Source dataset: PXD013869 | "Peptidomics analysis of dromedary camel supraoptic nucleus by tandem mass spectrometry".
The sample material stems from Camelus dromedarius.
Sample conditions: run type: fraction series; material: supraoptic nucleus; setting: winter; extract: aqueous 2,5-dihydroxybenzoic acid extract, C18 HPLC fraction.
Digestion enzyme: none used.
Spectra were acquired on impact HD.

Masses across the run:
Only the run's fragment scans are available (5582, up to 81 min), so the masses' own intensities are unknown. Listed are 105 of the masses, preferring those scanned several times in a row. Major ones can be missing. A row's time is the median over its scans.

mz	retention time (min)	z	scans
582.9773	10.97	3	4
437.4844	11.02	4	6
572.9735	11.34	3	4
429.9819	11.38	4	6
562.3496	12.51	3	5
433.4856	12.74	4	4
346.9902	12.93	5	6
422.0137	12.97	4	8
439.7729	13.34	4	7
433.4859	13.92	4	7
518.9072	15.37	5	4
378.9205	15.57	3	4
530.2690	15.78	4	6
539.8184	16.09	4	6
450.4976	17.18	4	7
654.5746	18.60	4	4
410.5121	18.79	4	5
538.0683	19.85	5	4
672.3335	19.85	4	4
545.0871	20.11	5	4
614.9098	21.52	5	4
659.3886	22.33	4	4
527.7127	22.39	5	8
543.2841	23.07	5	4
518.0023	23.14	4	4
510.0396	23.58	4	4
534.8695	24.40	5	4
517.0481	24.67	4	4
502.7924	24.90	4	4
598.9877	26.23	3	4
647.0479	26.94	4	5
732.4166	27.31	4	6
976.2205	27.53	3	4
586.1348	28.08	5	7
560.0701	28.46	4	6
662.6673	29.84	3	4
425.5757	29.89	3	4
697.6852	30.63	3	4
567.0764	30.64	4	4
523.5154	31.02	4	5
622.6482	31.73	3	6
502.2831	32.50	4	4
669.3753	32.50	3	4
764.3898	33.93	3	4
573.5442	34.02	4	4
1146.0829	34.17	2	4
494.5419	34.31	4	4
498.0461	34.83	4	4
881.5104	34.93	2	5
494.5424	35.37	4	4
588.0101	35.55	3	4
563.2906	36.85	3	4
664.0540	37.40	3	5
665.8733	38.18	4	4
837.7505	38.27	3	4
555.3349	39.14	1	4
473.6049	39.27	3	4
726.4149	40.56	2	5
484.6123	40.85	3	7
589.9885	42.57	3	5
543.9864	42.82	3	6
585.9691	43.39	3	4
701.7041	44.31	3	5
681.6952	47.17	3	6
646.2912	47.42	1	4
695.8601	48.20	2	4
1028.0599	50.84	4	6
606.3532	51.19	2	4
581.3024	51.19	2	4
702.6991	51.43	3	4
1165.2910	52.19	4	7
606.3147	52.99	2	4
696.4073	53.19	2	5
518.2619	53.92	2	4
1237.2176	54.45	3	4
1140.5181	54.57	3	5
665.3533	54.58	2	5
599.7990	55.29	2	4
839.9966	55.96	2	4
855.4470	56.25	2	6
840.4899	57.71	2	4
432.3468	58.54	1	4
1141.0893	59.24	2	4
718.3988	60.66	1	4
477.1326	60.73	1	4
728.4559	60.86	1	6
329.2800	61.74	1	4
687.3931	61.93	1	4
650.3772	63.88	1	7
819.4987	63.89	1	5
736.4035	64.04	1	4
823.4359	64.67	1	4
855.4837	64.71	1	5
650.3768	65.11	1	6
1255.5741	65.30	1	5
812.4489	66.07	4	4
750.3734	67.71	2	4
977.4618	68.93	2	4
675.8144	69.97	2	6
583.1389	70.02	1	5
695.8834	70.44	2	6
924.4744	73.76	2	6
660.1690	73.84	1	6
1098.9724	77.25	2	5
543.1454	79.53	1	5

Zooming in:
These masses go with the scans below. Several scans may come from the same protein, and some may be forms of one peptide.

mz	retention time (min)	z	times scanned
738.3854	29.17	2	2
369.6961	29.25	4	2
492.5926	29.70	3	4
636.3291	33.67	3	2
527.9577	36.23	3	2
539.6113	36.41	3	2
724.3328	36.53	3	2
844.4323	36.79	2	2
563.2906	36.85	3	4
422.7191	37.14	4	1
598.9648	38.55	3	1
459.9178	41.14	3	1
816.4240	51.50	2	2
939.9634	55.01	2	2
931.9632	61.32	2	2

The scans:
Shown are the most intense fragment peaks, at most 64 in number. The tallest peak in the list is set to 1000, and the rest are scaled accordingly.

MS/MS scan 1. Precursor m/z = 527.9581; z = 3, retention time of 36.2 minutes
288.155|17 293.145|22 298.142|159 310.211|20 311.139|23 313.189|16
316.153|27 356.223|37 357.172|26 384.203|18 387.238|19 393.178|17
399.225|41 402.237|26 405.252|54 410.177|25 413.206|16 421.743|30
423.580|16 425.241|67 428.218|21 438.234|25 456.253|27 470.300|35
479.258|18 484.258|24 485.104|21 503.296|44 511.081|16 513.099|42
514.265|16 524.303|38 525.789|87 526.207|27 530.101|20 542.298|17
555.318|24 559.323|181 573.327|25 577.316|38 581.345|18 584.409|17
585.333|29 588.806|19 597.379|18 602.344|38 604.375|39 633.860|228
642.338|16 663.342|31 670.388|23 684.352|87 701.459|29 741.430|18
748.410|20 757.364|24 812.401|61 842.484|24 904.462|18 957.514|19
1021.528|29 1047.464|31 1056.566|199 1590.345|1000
Fragment ions: 604.375 y5; 741.430 y6 +H; 842.484 y7 +T; 421.743 y7^2; 957.514 y8 +D; 479.258 y8^2; 1056.566 y9 +V; 585.333 y10^2 +L; 633.860 y11^2 +P; 316.153 b3 +DSI; 413.206 b4 +P; 298.142 b3-H2O; 588.806 b11-NH3^2; 288.155 a3; 310.211 internal PLV; 425.241 internal PLVD; 663.342 internal PLVDTH
Plausible peptides:
* DSIPLVDTHSKRTL - near certain, 99%
Protein: Vimentin (Vimentin, A0A5N4C4L0)

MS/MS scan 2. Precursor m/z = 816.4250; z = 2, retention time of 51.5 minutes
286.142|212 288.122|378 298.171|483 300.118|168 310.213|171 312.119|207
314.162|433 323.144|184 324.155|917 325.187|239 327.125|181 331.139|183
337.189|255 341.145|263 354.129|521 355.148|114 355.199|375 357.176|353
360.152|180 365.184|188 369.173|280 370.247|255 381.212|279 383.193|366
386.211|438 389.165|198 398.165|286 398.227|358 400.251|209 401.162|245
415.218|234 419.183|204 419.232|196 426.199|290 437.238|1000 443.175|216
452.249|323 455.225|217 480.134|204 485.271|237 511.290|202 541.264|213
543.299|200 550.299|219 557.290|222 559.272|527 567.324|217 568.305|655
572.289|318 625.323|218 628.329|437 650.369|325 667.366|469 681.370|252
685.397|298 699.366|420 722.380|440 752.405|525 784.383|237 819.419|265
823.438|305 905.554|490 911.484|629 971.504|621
Fragment ions: 324.155 y3 +ASF; 437.238 y4 +L; 722.380 y7 +EGV; 325.187 b3 +PNI; 567.324 b5 +KN; 681.370 b6 +N; 752.405 b7 +A; 823.438 b8 +A; 419.232 y4-H2O; 550.299 b5-NH3; 286.142 internal EGV
Plausible peptides:
* PNIKNNAASEGVLASF - near certain, 99%
Protein: Dynein light intermediate chain (Cadr_000011291, A0A5N4DSA9)

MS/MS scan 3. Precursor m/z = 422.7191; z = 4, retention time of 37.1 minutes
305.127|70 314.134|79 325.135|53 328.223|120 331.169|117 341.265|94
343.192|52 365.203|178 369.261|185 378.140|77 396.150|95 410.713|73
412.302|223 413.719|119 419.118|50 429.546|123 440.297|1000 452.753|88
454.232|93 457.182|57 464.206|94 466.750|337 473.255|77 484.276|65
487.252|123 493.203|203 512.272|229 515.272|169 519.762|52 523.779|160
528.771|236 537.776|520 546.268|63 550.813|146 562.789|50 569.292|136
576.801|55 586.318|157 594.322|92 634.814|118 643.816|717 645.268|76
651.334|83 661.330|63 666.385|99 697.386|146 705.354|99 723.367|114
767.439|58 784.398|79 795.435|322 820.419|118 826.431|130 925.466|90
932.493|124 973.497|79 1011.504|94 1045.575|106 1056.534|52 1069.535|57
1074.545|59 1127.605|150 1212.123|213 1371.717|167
Fragment ions: 365.203 b3 +ARH; 512.272 b4 +F; 569.292 b5 +G; 697.386 b6 +K; 826.431 b7 +E; 413.719 b7^2; 973.497 b8 +F; 487.252 b8^2; 1074.545 b9 +T; 537.776 b9^2; 643.816 b11^2 +PD; 429.546 b11^3; 1056.534 b9-H2O; 528.771 b9-H2O^2; 634.814 b11-H2O^2; 484.276 a4; 314.134 internal TPD
Plausible peptides:
* ARHFGKEFTPDLQAA - near certain, 99%
Protein: Hemoglobin subunit beta (HBB, P68231) (or a close relative)

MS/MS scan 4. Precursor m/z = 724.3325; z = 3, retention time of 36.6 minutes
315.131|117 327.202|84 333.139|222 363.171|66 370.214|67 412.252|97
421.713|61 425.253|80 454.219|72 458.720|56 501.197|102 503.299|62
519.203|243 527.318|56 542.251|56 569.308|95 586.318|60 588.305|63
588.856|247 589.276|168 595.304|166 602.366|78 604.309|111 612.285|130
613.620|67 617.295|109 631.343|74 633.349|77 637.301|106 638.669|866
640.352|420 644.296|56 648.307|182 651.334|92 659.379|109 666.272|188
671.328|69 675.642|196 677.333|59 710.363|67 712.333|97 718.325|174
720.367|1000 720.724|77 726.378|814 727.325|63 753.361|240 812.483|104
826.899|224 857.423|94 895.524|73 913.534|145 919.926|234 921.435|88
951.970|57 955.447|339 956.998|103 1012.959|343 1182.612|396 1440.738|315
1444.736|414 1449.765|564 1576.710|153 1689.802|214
Fragment ions: 333.139 y3 +ADQ; 519.203 y5 +GE; 666.272 y6 +F; 753.361 b12^2; 826.899 b13^2 +F; 919.926 b15^2 +GE; 955.447 b16^2 +A; 1012.959 b17^2 +D; 315.131 y3-H2O; 501.197 y5-H2O; 637.301 b10-H2O^2; 718.325 prec-H2O^3
Plausible peptides:
* DFENMKRKQNDVFGEADQ - very likely, 90%
Protein: Rab GDP dissociation inhibitor (Cadr_000002464, A0A5N4C2A3)

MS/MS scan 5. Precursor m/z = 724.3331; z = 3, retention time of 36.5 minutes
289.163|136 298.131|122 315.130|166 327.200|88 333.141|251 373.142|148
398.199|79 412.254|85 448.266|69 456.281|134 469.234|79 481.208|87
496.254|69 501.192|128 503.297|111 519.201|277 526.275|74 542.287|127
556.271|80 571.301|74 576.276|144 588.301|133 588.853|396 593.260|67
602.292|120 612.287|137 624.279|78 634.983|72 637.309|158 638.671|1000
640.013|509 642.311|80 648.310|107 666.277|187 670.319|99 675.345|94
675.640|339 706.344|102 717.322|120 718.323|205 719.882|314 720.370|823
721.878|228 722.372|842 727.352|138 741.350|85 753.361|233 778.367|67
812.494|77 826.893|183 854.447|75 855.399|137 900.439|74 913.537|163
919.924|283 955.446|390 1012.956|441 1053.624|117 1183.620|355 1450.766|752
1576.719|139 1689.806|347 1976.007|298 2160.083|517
The same precursor as scan 4 and at about the same time. Shared peaks include that scan's b12^2, b13^2, b15^2, b16^2, b17^2, y3, y5 and y6.
Fragment ions: 333.141 y3 +ADQ; 519.201 y5 +GE; 666.277 y6 +F; 753.361 b12^2; 826.893 b13^2 +F; 855.399 b14^2 +G; 919.924 b15^2 +E; 955.446 b16^2 +A; 1012.956 b17^2 +D; 315.130 y3-H2O; 501.192 y5-H2O; 637.309 b10-H2O^2; 718.323 prec-H2O^3
Plausible peptides:
* DFENMKRKQNDVFGEADQ - very likely, 90%
Protein: Rab GDP dissociation inhibitor (Cadr_000002464, A0A5N4C2A3)

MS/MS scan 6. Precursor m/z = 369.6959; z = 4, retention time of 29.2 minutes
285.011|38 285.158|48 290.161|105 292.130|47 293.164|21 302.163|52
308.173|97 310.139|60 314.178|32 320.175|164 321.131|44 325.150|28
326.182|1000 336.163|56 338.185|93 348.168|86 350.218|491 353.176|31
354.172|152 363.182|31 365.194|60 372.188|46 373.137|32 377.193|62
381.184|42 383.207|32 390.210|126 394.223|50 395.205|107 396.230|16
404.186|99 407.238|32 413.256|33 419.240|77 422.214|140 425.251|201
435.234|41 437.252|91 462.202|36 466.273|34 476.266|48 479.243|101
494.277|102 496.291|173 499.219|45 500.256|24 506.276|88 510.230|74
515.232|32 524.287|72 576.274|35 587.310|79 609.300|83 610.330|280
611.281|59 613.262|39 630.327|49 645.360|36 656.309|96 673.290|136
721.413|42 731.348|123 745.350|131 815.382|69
Fragment ions: 326.182 y3 +HGL; 425.251 y4 +V; 496.291 y5 +A; 610.330 y6 +N; 350.218 b3 +VHL; 437.252 b4 +S; 494.277 b5 +G; 609.300 b6 +D; 308.173 y3-H2O; 407.238 y4-H2O; 419.240 b4-H2O; 476.266 b5-H2O; 365.194 prec-H2O^4; 285.158 internal NAV; 338.185 internal HLS; 372.188 internal EKN; 395.205 internal HLSG; 422.214 internal NAVH
Plausible peptides:
* VHLSGDEKNAVHGL - near certain, 99%
Protein: Hemoglobin subunit beta (HBB, P68231) (or a close relative)

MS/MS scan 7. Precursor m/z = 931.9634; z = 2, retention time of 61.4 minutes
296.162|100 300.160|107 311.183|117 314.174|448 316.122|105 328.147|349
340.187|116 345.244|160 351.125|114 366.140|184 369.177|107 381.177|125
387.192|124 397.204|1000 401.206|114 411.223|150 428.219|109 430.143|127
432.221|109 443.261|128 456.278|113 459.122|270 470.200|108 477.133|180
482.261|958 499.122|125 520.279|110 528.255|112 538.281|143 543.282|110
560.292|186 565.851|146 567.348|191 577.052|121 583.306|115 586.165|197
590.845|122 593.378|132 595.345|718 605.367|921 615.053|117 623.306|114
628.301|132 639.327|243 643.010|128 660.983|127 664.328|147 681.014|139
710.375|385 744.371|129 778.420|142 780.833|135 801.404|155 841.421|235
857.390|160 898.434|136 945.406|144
Fragment ions: 345.244 y3 +VKV; 605.367 y5 +PY; 314.174 b3 +AEL; 411.223 b4 +P; 482.261 b5 +A; 595.345 b6 +L; 710.375 b7 +D; 841.421 b8 +M; 898.434 b9 +G; 296.162 b3-H2O; 567.348 a6; 340.187 internal ELP
Plausible peptides:
* AELPALDMGGTSDPYVKV - near certain, 99%
Protein: Synaptotagmin (Cadr_000023010, A0A5N4CJF3)

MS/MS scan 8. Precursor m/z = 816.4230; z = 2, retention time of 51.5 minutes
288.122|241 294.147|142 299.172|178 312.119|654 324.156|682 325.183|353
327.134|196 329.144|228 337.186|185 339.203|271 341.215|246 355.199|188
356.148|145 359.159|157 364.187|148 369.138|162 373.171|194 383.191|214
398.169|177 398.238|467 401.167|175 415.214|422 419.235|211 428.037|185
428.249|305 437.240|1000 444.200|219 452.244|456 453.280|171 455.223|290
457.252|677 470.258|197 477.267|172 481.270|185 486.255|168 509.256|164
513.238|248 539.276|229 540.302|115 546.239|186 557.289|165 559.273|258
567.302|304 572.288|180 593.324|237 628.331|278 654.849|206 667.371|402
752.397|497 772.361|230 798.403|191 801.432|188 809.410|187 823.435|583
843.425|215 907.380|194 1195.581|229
Same precursor as scan 2 and at about the same time. The peaks in common include that scan's b3, b7, b8, y3 and y4.
Fragment ions: 324.156 y3 +ASF; 437.240 y4 +L; 593.324 y6 +GV; 809.410 y8 +SE; 325.183 b3 +PNI; 453.280 b4 +K; 752.397 b7 +NNA; 823.435 b8 +A; 654.849 b13^2; 419.235 y4-H2O; 341.215 internal GVLA; 373.171 internal SEGV
Plausible peptides:
* PNIKNNAASEGVLASF - very likely, 90%
Protein: Dynein light intermediate chain (Cadr_000011291, A0A5N4DSA9)

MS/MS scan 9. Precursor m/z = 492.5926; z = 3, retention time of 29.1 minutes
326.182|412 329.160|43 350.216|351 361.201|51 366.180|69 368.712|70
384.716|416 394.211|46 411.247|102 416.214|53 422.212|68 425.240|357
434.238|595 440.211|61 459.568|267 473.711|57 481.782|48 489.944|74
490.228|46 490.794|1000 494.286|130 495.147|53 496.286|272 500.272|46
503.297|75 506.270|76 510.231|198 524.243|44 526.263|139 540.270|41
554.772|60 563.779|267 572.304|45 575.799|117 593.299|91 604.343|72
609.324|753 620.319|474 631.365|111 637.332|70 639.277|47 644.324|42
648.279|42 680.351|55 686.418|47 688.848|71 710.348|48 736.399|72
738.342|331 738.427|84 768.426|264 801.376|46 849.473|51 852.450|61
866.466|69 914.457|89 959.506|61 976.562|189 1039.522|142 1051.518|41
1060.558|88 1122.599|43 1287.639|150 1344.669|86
Same neutral mass as scan 6, in a different charge state and at about the same time. Shared peaks include scan 6's b3, y3 and y5.
Fragment ions: 326.182 y3 +HGL; 496.286 y5 +AV; 738.427 y7 +KN; 434.238 y8^2 +E; 1039.522 y10 +GD; 563.779 y11^2 +S; 620.319 y12^2 +L; 688.848 y13^2 +H; 459.568 y13^3; 350.216 b3 +VHL; 738.342 b7; 1051.518 b10 +KNA; 526.263 b10^2; 575.799 b11^2 +V; 1287.639 b12 +H; 644.324 b12^2; 1344.669 b13 +G; 593.299 y6-NH3; 361.201 y7-NH3^2; 554.772 y11-H2O^2; 710.348 a7; 422.212 internal NAVH
Plausible peptides:
* VHLSGDEKNAVHGL - near certain, 99%
Protein: Hemoglobin subunit beta (HBB, P68231) (or a close relative)

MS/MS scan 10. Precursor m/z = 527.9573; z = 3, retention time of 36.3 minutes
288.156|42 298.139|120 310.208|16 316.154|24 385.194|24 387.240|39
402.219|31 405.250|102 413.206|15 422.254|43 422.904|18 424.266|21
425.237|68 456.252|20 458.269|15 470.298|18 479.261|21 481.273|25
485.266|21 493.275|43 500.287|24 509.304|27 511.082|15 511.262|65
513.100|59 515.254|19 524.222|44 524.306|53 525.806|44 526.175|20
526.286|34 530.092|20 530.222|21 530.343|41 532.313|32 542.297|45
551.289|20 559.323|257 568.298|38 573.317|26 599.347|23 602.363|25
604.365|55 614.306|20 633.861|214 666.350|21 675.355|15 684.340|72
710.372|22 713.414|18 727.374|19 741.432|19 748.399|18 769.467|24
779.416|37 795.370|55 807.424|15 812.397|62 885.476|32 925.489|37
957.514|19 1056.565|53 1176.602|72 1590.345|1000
The same precursor as scan 1 and at about the same time. The peaks in common include scan 1's b3, b4, y6, y8, y8^2, y9 and y11^2.
Fragment ions: 741.432 y6; 957.514 y8 +DT; 479.261 y8^2; 1056.565 y9 +V; 633.861 y11^2 +PL; 316.154 b3 +DSI; 413.206 b4 +P; 526.286 b5 +L; 675.355 b12^2; 298.139 b3-H2O; 1176.602 b11-NH3; 666.350 b12-H2O^2; 288.156 a3
Plausible peptides:
* DSIPLVDTHSKRTL - very likely, 90%
Protein: Vimentin (Vimentin, A0A5N4C4L0)

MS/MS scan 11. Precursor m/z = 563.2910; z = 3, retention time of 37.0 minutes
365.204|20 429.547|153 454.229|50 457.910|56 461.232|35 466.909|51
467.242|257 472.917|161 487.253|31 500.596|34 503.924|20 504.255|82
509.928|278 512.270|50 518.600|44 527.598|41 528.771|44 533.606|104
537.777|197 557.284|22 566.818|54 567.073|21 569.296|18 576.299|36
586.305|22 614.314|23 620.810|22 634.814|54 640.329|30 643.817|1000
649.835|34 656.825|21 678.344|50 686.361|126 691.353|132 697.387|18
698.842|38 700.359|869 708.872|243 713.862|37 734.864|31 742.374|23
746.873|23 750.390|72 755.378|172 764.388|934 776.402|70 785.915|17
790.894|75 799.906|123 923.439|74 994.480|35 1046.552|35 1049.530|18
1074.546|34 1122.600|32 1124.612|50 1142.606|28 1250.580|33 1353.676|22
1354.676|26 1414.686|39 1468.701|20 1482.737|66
Same neutral mass as scan 3, at another charge and at about the same time. The peaks in common include that scan's b3, b4, b5, b6, b8^2, b9, b9^2 and b11^2.
Fragment ions: 614.314 y6; 365.204 b3 +ARH; 512.270 b4 +F; 569.296 b5 +G; 697.387 b6 +K; 487.253 b8^2 +EF; 1074.546 b9 +T; 537.777 b9^2; 586.305 b10^2 +P; 643.817 b11^2 +D; 700.359 b12^2 +L; 764.388 b13^2 +Q; 799.906 b14^2 +A; 528.771 b9-H2O^2; 634.814 b11-H2O^2; 691.353 b12-H2O^2; 755.378 b13-H2O^2; 790.894 b14-H2O^2; 1046.552 a9; 557.284 prec-H2O^3; 454.229 internal PDLQ
Plausible peptides:
* ARHFGKEFTPDLQAA - near certain, 99%
Protein: Hemoglobin subunit beta (HBB, P68231) (or a close relative)

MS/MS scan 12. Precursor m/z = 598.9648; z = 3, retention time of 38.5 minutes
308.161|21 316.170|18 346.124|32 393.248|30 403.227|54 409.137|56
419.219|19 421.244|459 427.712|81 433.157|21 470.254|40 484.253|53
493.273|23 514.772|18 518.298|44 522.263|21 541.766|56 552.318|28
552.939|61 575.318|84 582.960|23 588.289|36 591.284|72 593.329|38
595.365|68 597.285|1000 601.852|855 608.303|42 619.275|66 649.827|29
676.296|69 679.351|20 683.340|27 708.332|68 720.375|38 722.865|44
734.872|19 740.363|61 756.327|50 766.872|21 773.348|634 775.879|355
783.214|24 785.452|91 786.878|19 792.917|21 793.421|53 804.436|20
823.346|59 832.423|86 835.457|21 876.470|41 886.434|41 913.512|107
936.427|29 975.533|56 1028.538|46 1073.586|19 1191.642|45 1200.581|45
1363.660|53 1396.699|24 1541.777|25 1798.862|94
Fragment ions: 793.421 y7; 683.340 y12^2; 740.363 y13^2 +N; 775.879 y14^2 +A; 832.423 y15^2 +L; 316.170 b3 +MLA; 766.872 y14-H2O^2
Plausible peptides:
* MLANARTDEQNKGLSF - very likely, 90%
Protein: Alpha-1-acid glycoprotein (Cadr_000016088, A0A5N4E989)

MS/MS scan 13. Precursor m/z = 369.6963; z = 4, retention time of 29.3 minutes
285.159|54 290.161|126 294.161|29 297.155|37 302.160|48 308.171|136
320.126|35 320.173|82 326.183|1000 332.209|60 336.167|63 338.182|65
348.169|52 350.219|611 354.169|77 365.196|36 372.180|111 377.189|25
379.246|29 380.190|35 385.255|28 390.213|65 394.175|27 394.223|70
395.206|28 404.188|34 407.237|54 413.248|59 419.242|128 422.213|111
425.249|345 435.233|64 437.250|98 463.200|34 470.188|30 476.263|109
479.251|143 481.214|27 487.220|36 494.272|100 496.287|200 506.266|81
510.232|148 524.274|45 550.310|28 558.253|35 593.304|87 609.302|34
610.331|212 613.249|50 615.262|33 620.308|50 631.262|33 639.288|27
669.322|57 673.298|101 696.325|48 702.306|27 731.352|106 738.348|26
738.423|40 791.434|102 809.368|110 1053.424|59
The same neutral mass as scan 9, in a different charge state and at about the same time. Shared peaks include that scan's b3, b7, y3, y5 and y7.
Fragment ions: 326.183 y3 +HGL; 425.249 y4 +V; 496.287 y5 +A; 610.331 y6 +N; 738.423 y7 +K; 350.219 b3 +VHL; 437.250 b4 +S; 494.272 b5 +G; 609.302 b6 +D; 738.348 b7 +E; 308.171 y3-H2O; 407.237 y4-H2O; 593.304 y6-NH3; 297.155 y6-NH3^2; 332.209 b3-H2O; 419.242 b4-H2O; 476.263 b5-H2O; 365.196 prec-H2O^4; 320.173 internal HLS-H2O; 338.182 internal HLS; 395.206 internal HLSG; 413.248 internal KNAV; 422.213 internal NAVH
Plausible peptides:
* VHLSGDEKNAVHGL - near certain, 98%
Protein: Hemoglobin subunit beta (HBB, P68231) (or a close relative)

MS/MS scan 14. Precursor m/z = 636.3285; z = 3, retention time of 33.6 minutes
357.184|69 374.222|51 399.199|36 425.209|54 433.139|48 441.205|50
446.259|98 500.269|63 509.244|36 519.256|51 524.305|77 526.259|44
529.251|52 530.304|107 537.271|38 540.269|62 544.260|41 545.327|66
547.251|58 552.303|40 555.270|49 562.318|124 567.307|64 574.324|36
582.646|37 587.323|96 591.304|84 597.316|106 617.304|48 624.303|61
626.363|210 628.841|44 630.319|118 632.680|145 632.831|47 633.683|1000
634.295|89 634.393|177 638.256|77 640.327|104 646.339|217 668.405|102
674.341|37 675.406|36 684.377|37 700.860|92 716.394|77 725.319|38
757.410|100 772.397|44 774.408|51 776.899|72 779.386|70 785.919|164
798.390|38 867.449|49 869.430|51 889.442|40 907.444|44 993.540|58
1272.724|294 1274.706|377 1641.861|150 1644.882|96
Fragment ions: 779.386 y6; 907.444 y7 +Q; 646.339 b5; 628.841 b10^2; 1644.882 b13 +LFQ; 889.442 y7-H2O; 529.251 b4-H2O; 630.319 prec-H2O^3
Plausible peptides:
* FENRVPEKQKLFQED - very likely, 90%
Protein: Cytochrome c oxidase subunit 7A1, mitochondrial (Cadr_000011580, A0A5N4DQC2)

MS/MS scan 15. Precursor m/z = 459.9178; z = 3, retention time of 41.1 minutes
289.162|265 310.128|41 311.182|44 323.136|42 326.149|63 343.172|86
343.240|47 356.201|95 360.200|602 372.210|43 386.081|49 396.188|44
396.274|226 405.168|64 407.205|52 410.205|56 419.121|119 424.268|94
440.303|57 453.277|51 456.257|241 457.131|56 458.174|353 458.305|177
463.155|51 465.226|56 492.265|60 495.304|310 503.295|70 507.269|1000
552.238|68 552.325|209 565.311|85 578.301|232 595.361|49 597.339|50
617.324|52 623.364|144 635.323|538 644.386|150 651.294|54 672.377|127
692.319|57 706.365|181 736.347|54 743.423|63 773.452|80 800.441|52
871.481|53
Fragment ions: 360.200 y3 +QRG; 507.269 y4 +F; 578.301 y5 +A; 635.323 y6 +G; 706.365 y7 +A; 565.311 y11^2; 672.377 b6; 743.423 b7 +A; 372.210 b7^2; 800.441 b8 +G; 871.481 b9 +A; 343.172 y3-NH3; 644.386 a6; 311.182 internal PRG; 424.268 internal PRGI; 495.304 internal PRGIA; 552.325 internal PRGIAG
Plausible peptides:
* FTPRGIAGAFQRG - near certain, 99%
Protein: ATP synthase F(0) complex subunit f, mitochondrial (Cadr_000023618, A0A5N4CWE6)

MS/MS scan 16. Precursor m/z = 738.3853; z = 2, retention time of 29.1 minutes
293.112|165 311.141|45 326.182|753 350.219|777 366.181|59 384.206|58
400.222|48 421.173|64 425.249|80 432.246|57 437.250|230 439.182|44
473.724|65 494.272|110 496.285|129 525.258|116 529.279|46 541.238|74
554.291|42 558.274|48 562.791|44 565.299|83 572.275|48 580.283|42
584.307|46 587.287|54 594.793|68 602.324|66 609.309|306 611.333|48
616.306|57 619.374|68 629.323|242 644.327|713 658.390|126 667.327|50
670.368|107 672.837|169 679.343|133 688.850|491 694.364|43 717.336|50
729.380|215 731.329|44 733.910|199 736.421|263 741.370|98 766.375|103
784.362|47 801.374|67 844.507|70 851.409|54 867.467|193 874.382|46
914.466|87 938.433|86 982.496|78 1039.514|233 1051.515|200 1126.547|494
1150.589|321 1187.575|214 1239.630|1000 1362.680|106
Same neutral mass as scan 13, at another charge and at about the same time. Shared peaks include scan 13's b3, b4, b5, y3, y4 and y5.
Fragment ions: 326.182 y3 +HGL; 425.249 y4 +V; 496.285 y5 +A; 867.467 y8 +EKN; 982.496 y9 +D; 1039.514 y10 +G; 1126.547 y11 +S; 1239.630 y12 +L; 688.850 y13^2 +H; 350.219 b3 +VHL; 437.250 b4 +S; 494.272 b5 +G; 1051.515 b10; 1150.589 b11 +V; 644.327 b12^2 +H; 672.837 b13^2 +G; 729.380 prec-H2O^2
Plausible peptides:
* VHLSGDEKNAVHGL - near certain, 99%
Protein: Hemoglobin subunit beta (HBB, P68231) (or a close relative)

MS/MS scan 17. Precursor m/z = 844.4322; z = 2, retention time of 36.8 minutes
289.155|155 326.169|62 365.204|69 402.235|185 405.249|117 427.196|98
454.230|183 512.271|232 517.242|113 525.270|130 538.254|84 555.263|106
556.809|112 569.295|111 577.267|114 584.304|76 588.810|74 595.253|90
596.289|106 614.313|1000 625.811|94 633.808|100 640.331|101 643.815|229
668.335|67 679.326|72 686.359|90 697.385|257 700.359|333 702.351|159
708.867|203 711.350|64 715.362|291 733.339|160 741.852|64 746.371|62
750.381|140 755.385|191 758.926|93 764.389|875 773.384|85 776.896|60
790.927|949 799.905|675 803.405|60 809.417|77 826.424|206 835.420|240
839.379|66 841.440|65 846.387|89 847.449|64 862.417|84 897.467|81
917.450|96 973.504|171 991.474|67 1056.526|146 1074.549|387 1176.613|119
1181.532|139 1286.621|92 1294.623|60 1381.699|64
The same neutral mass as scan 11, at another charge and at about the same time. The peaks in common include scan 11's b5, b6, b9, b11^2, b12^2, b13^2, b14^2 and y6.
Fragment ions: 289.155 y3 +QAA; 402.235 y4 +L; 614.313 y6 +PD; 715.362 y7 +T; 862.417 y8 +F; 991.474 y9 +E; 365.204 b3 +ARH; 512.271 b4 +F; 569.295 b5 +G; 697.385 b6 +K; 826.424 b7 +E; 973.504 b8 +F; 1074.549 b9 +T; 1286.621 b11 +PD; 643.815 b11^2; 700.359 b12^2 +L; 764.389 b13^2 +Q; 799.905 b14^2 +A; 809.417 b7-NH3; 1056.526 b9-H2O; 1381.699 b12-H2O; 755.385 b13-H2O^2; 835.420 prec-H2O^2; 326.169 internal PDL; 454.230 internal PDLQ; 525.270 internal PDLQA
Plausible peptides:
* ARHFGKEFTPDLQAA - near certain, 99%
Protein: Hemoglobin subunit beta (HBB, P68231) (or a close relative)

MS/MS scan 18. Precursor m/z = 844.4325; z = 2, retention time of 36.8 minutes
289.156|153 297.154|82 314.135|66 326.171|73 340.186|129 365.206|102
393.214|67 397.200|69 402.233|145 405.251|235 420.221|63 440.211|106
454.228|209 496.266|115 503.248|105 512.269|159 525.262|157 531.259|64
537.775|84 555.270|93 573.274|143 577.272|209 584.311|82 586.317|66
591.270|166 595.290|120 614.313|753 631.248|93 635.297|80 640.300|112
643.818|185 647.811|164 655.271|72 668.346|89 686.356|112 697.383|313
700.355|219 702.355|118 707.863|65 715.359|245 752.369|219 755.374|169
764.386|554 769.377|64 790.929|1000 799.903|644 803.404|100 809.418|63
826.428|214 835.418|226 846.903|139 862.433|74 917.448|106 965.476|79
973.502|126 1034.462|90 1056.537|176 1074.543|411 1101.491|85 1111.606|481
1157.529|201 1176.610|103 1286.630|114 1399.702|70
Same precursor as scan 17 and at about the same time. Recurring here: scan 17's b11^2, b12^2, b13^2, b14^2, y4, y6, y7 and y8.
Fragment ions: 402.233 y4; 614.313 y6 +PD; 715.359 y7 +T; 862.433 y8 +F; 365.206 b3 +ARH; 512.269 b4 +F; 697.383 b6 +GK; 826.428 b7 +E; 973.502 b8 +F; 1074.543 b9 +T; 537.775 b9^2; 1286.630 b11 +PD; 643.818 b11^2; 1399.702 b12 +L; 700.355 b12^2; 764.386 b13^2 +Q; 799.903 b14^2 +A; 1056.537 b9-H2O; 635.297 b11-NH3^2; 755.374 b13-H2O^2; 835.418 prec-H2O^2; 314.135 internal TPD; 326.171 internal PDL; 454.228 internal PDLQ; 525.262 internal PDLQA
Plausible peptides:
* ARHFGKEFTPDLQAA - near certain, 99%
Protein: Hemoglobin subunit beta (HBB, P68231) (or a close relative)

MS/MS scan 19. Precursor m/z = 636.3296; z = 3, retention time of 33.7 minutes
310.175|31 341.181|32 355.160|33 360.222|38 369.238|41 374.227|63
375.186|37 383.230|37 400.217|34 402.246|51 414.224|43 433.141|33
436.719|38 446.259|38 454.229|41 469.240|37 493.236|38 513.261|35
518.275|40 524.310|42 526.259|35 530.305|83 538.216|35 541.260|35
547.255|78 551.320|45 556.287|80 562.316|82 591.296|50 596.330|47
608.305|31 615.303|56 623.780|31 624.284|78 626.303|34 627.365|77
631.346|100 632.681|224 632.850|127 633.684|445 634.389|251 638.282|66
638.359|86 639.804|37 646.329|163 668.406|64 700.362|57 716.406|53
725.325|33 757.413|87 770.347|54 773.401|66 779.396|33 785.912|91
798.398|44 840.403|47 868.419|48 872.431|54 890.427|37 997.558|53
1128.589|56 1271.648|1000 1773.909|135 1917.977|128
Fragment ions: 538.216 y4; 779.396 y6 +KL; 454.229 y7^2 +Q; 518.275 y8^2 +K; 547.255 b4; 646.329 b5 +V; 872.431 b7 +PE; 436.719 b7^2; 1128.589 b9 +KQ; 1773.909 b14; 890.427 y7-NH3; 556.287 b9-NH3^2
Plausible peptides:
* FENRVPEKQKLFQED - very likely, 90%
Protein: Cytochrome c oxidase subunit 7A1, mitochondrial (Cadr_000011580, A0A5N4DQC2)

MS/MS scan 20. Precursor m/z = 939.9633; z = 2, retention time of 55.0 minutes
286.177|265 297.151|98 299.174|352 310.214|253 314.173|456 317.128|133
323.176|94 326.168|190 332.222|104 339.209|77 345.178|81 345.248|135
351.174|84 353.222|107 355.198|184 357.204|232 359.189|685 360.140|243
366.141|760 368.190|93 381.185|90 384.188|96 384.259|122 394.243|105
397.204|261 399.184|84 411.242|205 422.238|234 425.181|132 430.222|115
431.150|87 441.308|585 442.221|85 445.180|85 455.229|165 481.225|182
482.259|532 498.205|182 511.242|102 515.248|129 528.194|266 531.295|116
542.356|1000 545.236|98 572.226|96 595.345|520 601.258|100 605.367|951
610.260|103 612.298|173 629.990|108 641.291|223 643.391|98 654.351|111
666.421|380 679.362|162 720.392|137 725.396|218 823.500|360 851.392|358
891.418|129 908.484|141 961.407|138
Against scan 7, this peptide measures about 16.00 Da heavier. The peaks in common include scan 7's b3, b5, b6, y3 and y5.
Fragment ions: 345.248 y3 +VKV; 605.367 y5 +PY; 720.392 y6 +D; 908.484 y8 +TS; 314.173 b3 +AEL; 482.259 b5 +PA; 595.345 b6 +L; 286.177 a3
Plausible peptides:
* AELPALDM[+15.9949]GGTSDPYVKV - very likely, 90%
Protein: Synaptotagmin (Cadr_000023010, A0A5N4CJF3)

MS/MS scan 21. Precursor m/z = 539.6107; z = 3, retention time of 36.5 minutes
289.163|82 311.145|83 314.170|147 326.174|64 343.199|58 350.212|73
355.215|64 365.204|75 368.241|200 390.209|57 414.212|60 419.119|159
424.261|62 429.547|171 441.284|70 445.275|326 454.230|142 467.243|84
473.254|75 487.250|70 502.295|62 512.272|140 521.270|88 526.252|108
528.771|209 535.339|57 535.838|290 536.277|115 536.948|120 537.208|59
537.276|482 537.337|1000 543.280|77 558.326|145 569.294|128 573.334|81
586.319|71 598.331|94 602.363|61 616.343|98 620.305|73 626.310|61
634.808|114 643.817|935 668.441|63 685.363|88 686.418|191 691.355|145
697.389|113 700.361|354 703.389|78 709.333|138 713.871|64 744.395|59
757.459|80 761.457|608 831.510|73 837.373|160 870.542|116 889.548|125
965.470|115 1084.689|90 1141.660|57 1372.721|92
Relative to scan 3, this peptide measures about 71.04 Da lighter. Recurring here: scan 3's b3, b4, b5, b6, b8^2 and b11^2.
Fragment ions: 543.280 y5; 365.204 b3 +ARH; 512.272 b4 +F; 569.294 b5 +G; 697.389 b6 +K; 487.250 b8^2 +EF; 643.817 b11^2 +TPD; 700.361 b12^2 +L; 314.170 y3-NH3; 526.252 y5-NH3; 626.310 y6-H2O; 528.771 b9-H2O^2; 634.808 b11-H2O^2; 691.355 b12-H2O^2; 454.230 internal PDLQ
Plausible peptides:
* ARHFGKEFTPDLQA - near certain, 99%
Protein: Hemoglobin subunit beta (HBB, P68231) (or a close relative)

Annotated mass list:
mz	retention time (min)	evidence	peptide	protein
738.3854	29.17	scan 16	VHLSGDEKNAVHGL	HBB (or a close relative)
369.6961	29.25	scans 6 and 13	VHLSGDEKNAVHGL	HBB (or a close relative)
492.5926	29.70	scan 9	VHLSGDEKNAVHGL	HBB (or a close relative)
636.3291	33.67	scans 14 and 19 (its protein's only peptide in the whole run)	FENRVPEKQKLFQED	Cytochrome c oxidase subunit 7A1, mitochondrial (A0A5N4DQC2) (rests on one peptide)
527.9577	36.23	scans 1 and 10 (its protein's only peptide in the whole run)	DSIPLVDTHSKRTL	Vimentin (rests on one peptide)
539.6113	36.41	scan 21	ARHFGKEFTPDLQA	HBB (or a close relative)
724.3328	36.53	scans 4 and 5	DFENMKRKQNDVFGEADQ	Rab GDP dissociation inhibitor (A0A5N4C2A3)
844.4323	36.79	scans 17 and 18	ARHFGKEFTPDLQAA	HBB (or a close relative)
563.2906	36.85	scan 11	ARHFGKEFTPDLQAA	HBB (or a close relative)
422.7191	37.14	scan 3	ARHFGKEFTPDLQAA	HBB (or a close relative)
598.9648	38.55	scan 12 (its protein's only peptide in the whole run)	MLANARTDEQNKGLSF	Alpha-1-acid glycoprotein (A0A5N4E989) (rests on one peptide)
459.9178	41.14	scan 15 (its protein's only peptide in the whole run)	FTPRGIAGAFQRG	ATP synthase F(0) complex subunit f, mitochondrial (A0A5N4CWE6) (rests on one peptide)
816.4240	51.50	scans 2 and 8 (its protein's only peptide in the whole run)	PNIKNNAASEGVLASF	Dynein light intermediate chain (A0A5N4DSA9) (rests on one peptide)
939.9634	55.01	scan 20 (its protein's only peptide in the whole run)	AELPALDM[+15.9949]GGTSDPYVKV	Synaptotagmin (A0A5N4CJF3) (rests on one peptide)
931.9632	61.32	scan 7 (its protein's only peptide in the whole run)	AELPALDMGGTSDPYVKV	Synaptotagmin (A0A5N4CJF3) (rests on one peptide)

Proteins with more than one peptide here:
- Scans 3, 6, 9, 11, 13, 16, 17, 18 and 21: 3 peptides of Hemoglobin subunit beta (HBB, P68231). These scans cover residues 2-15 and 116-130 of its 147 residues.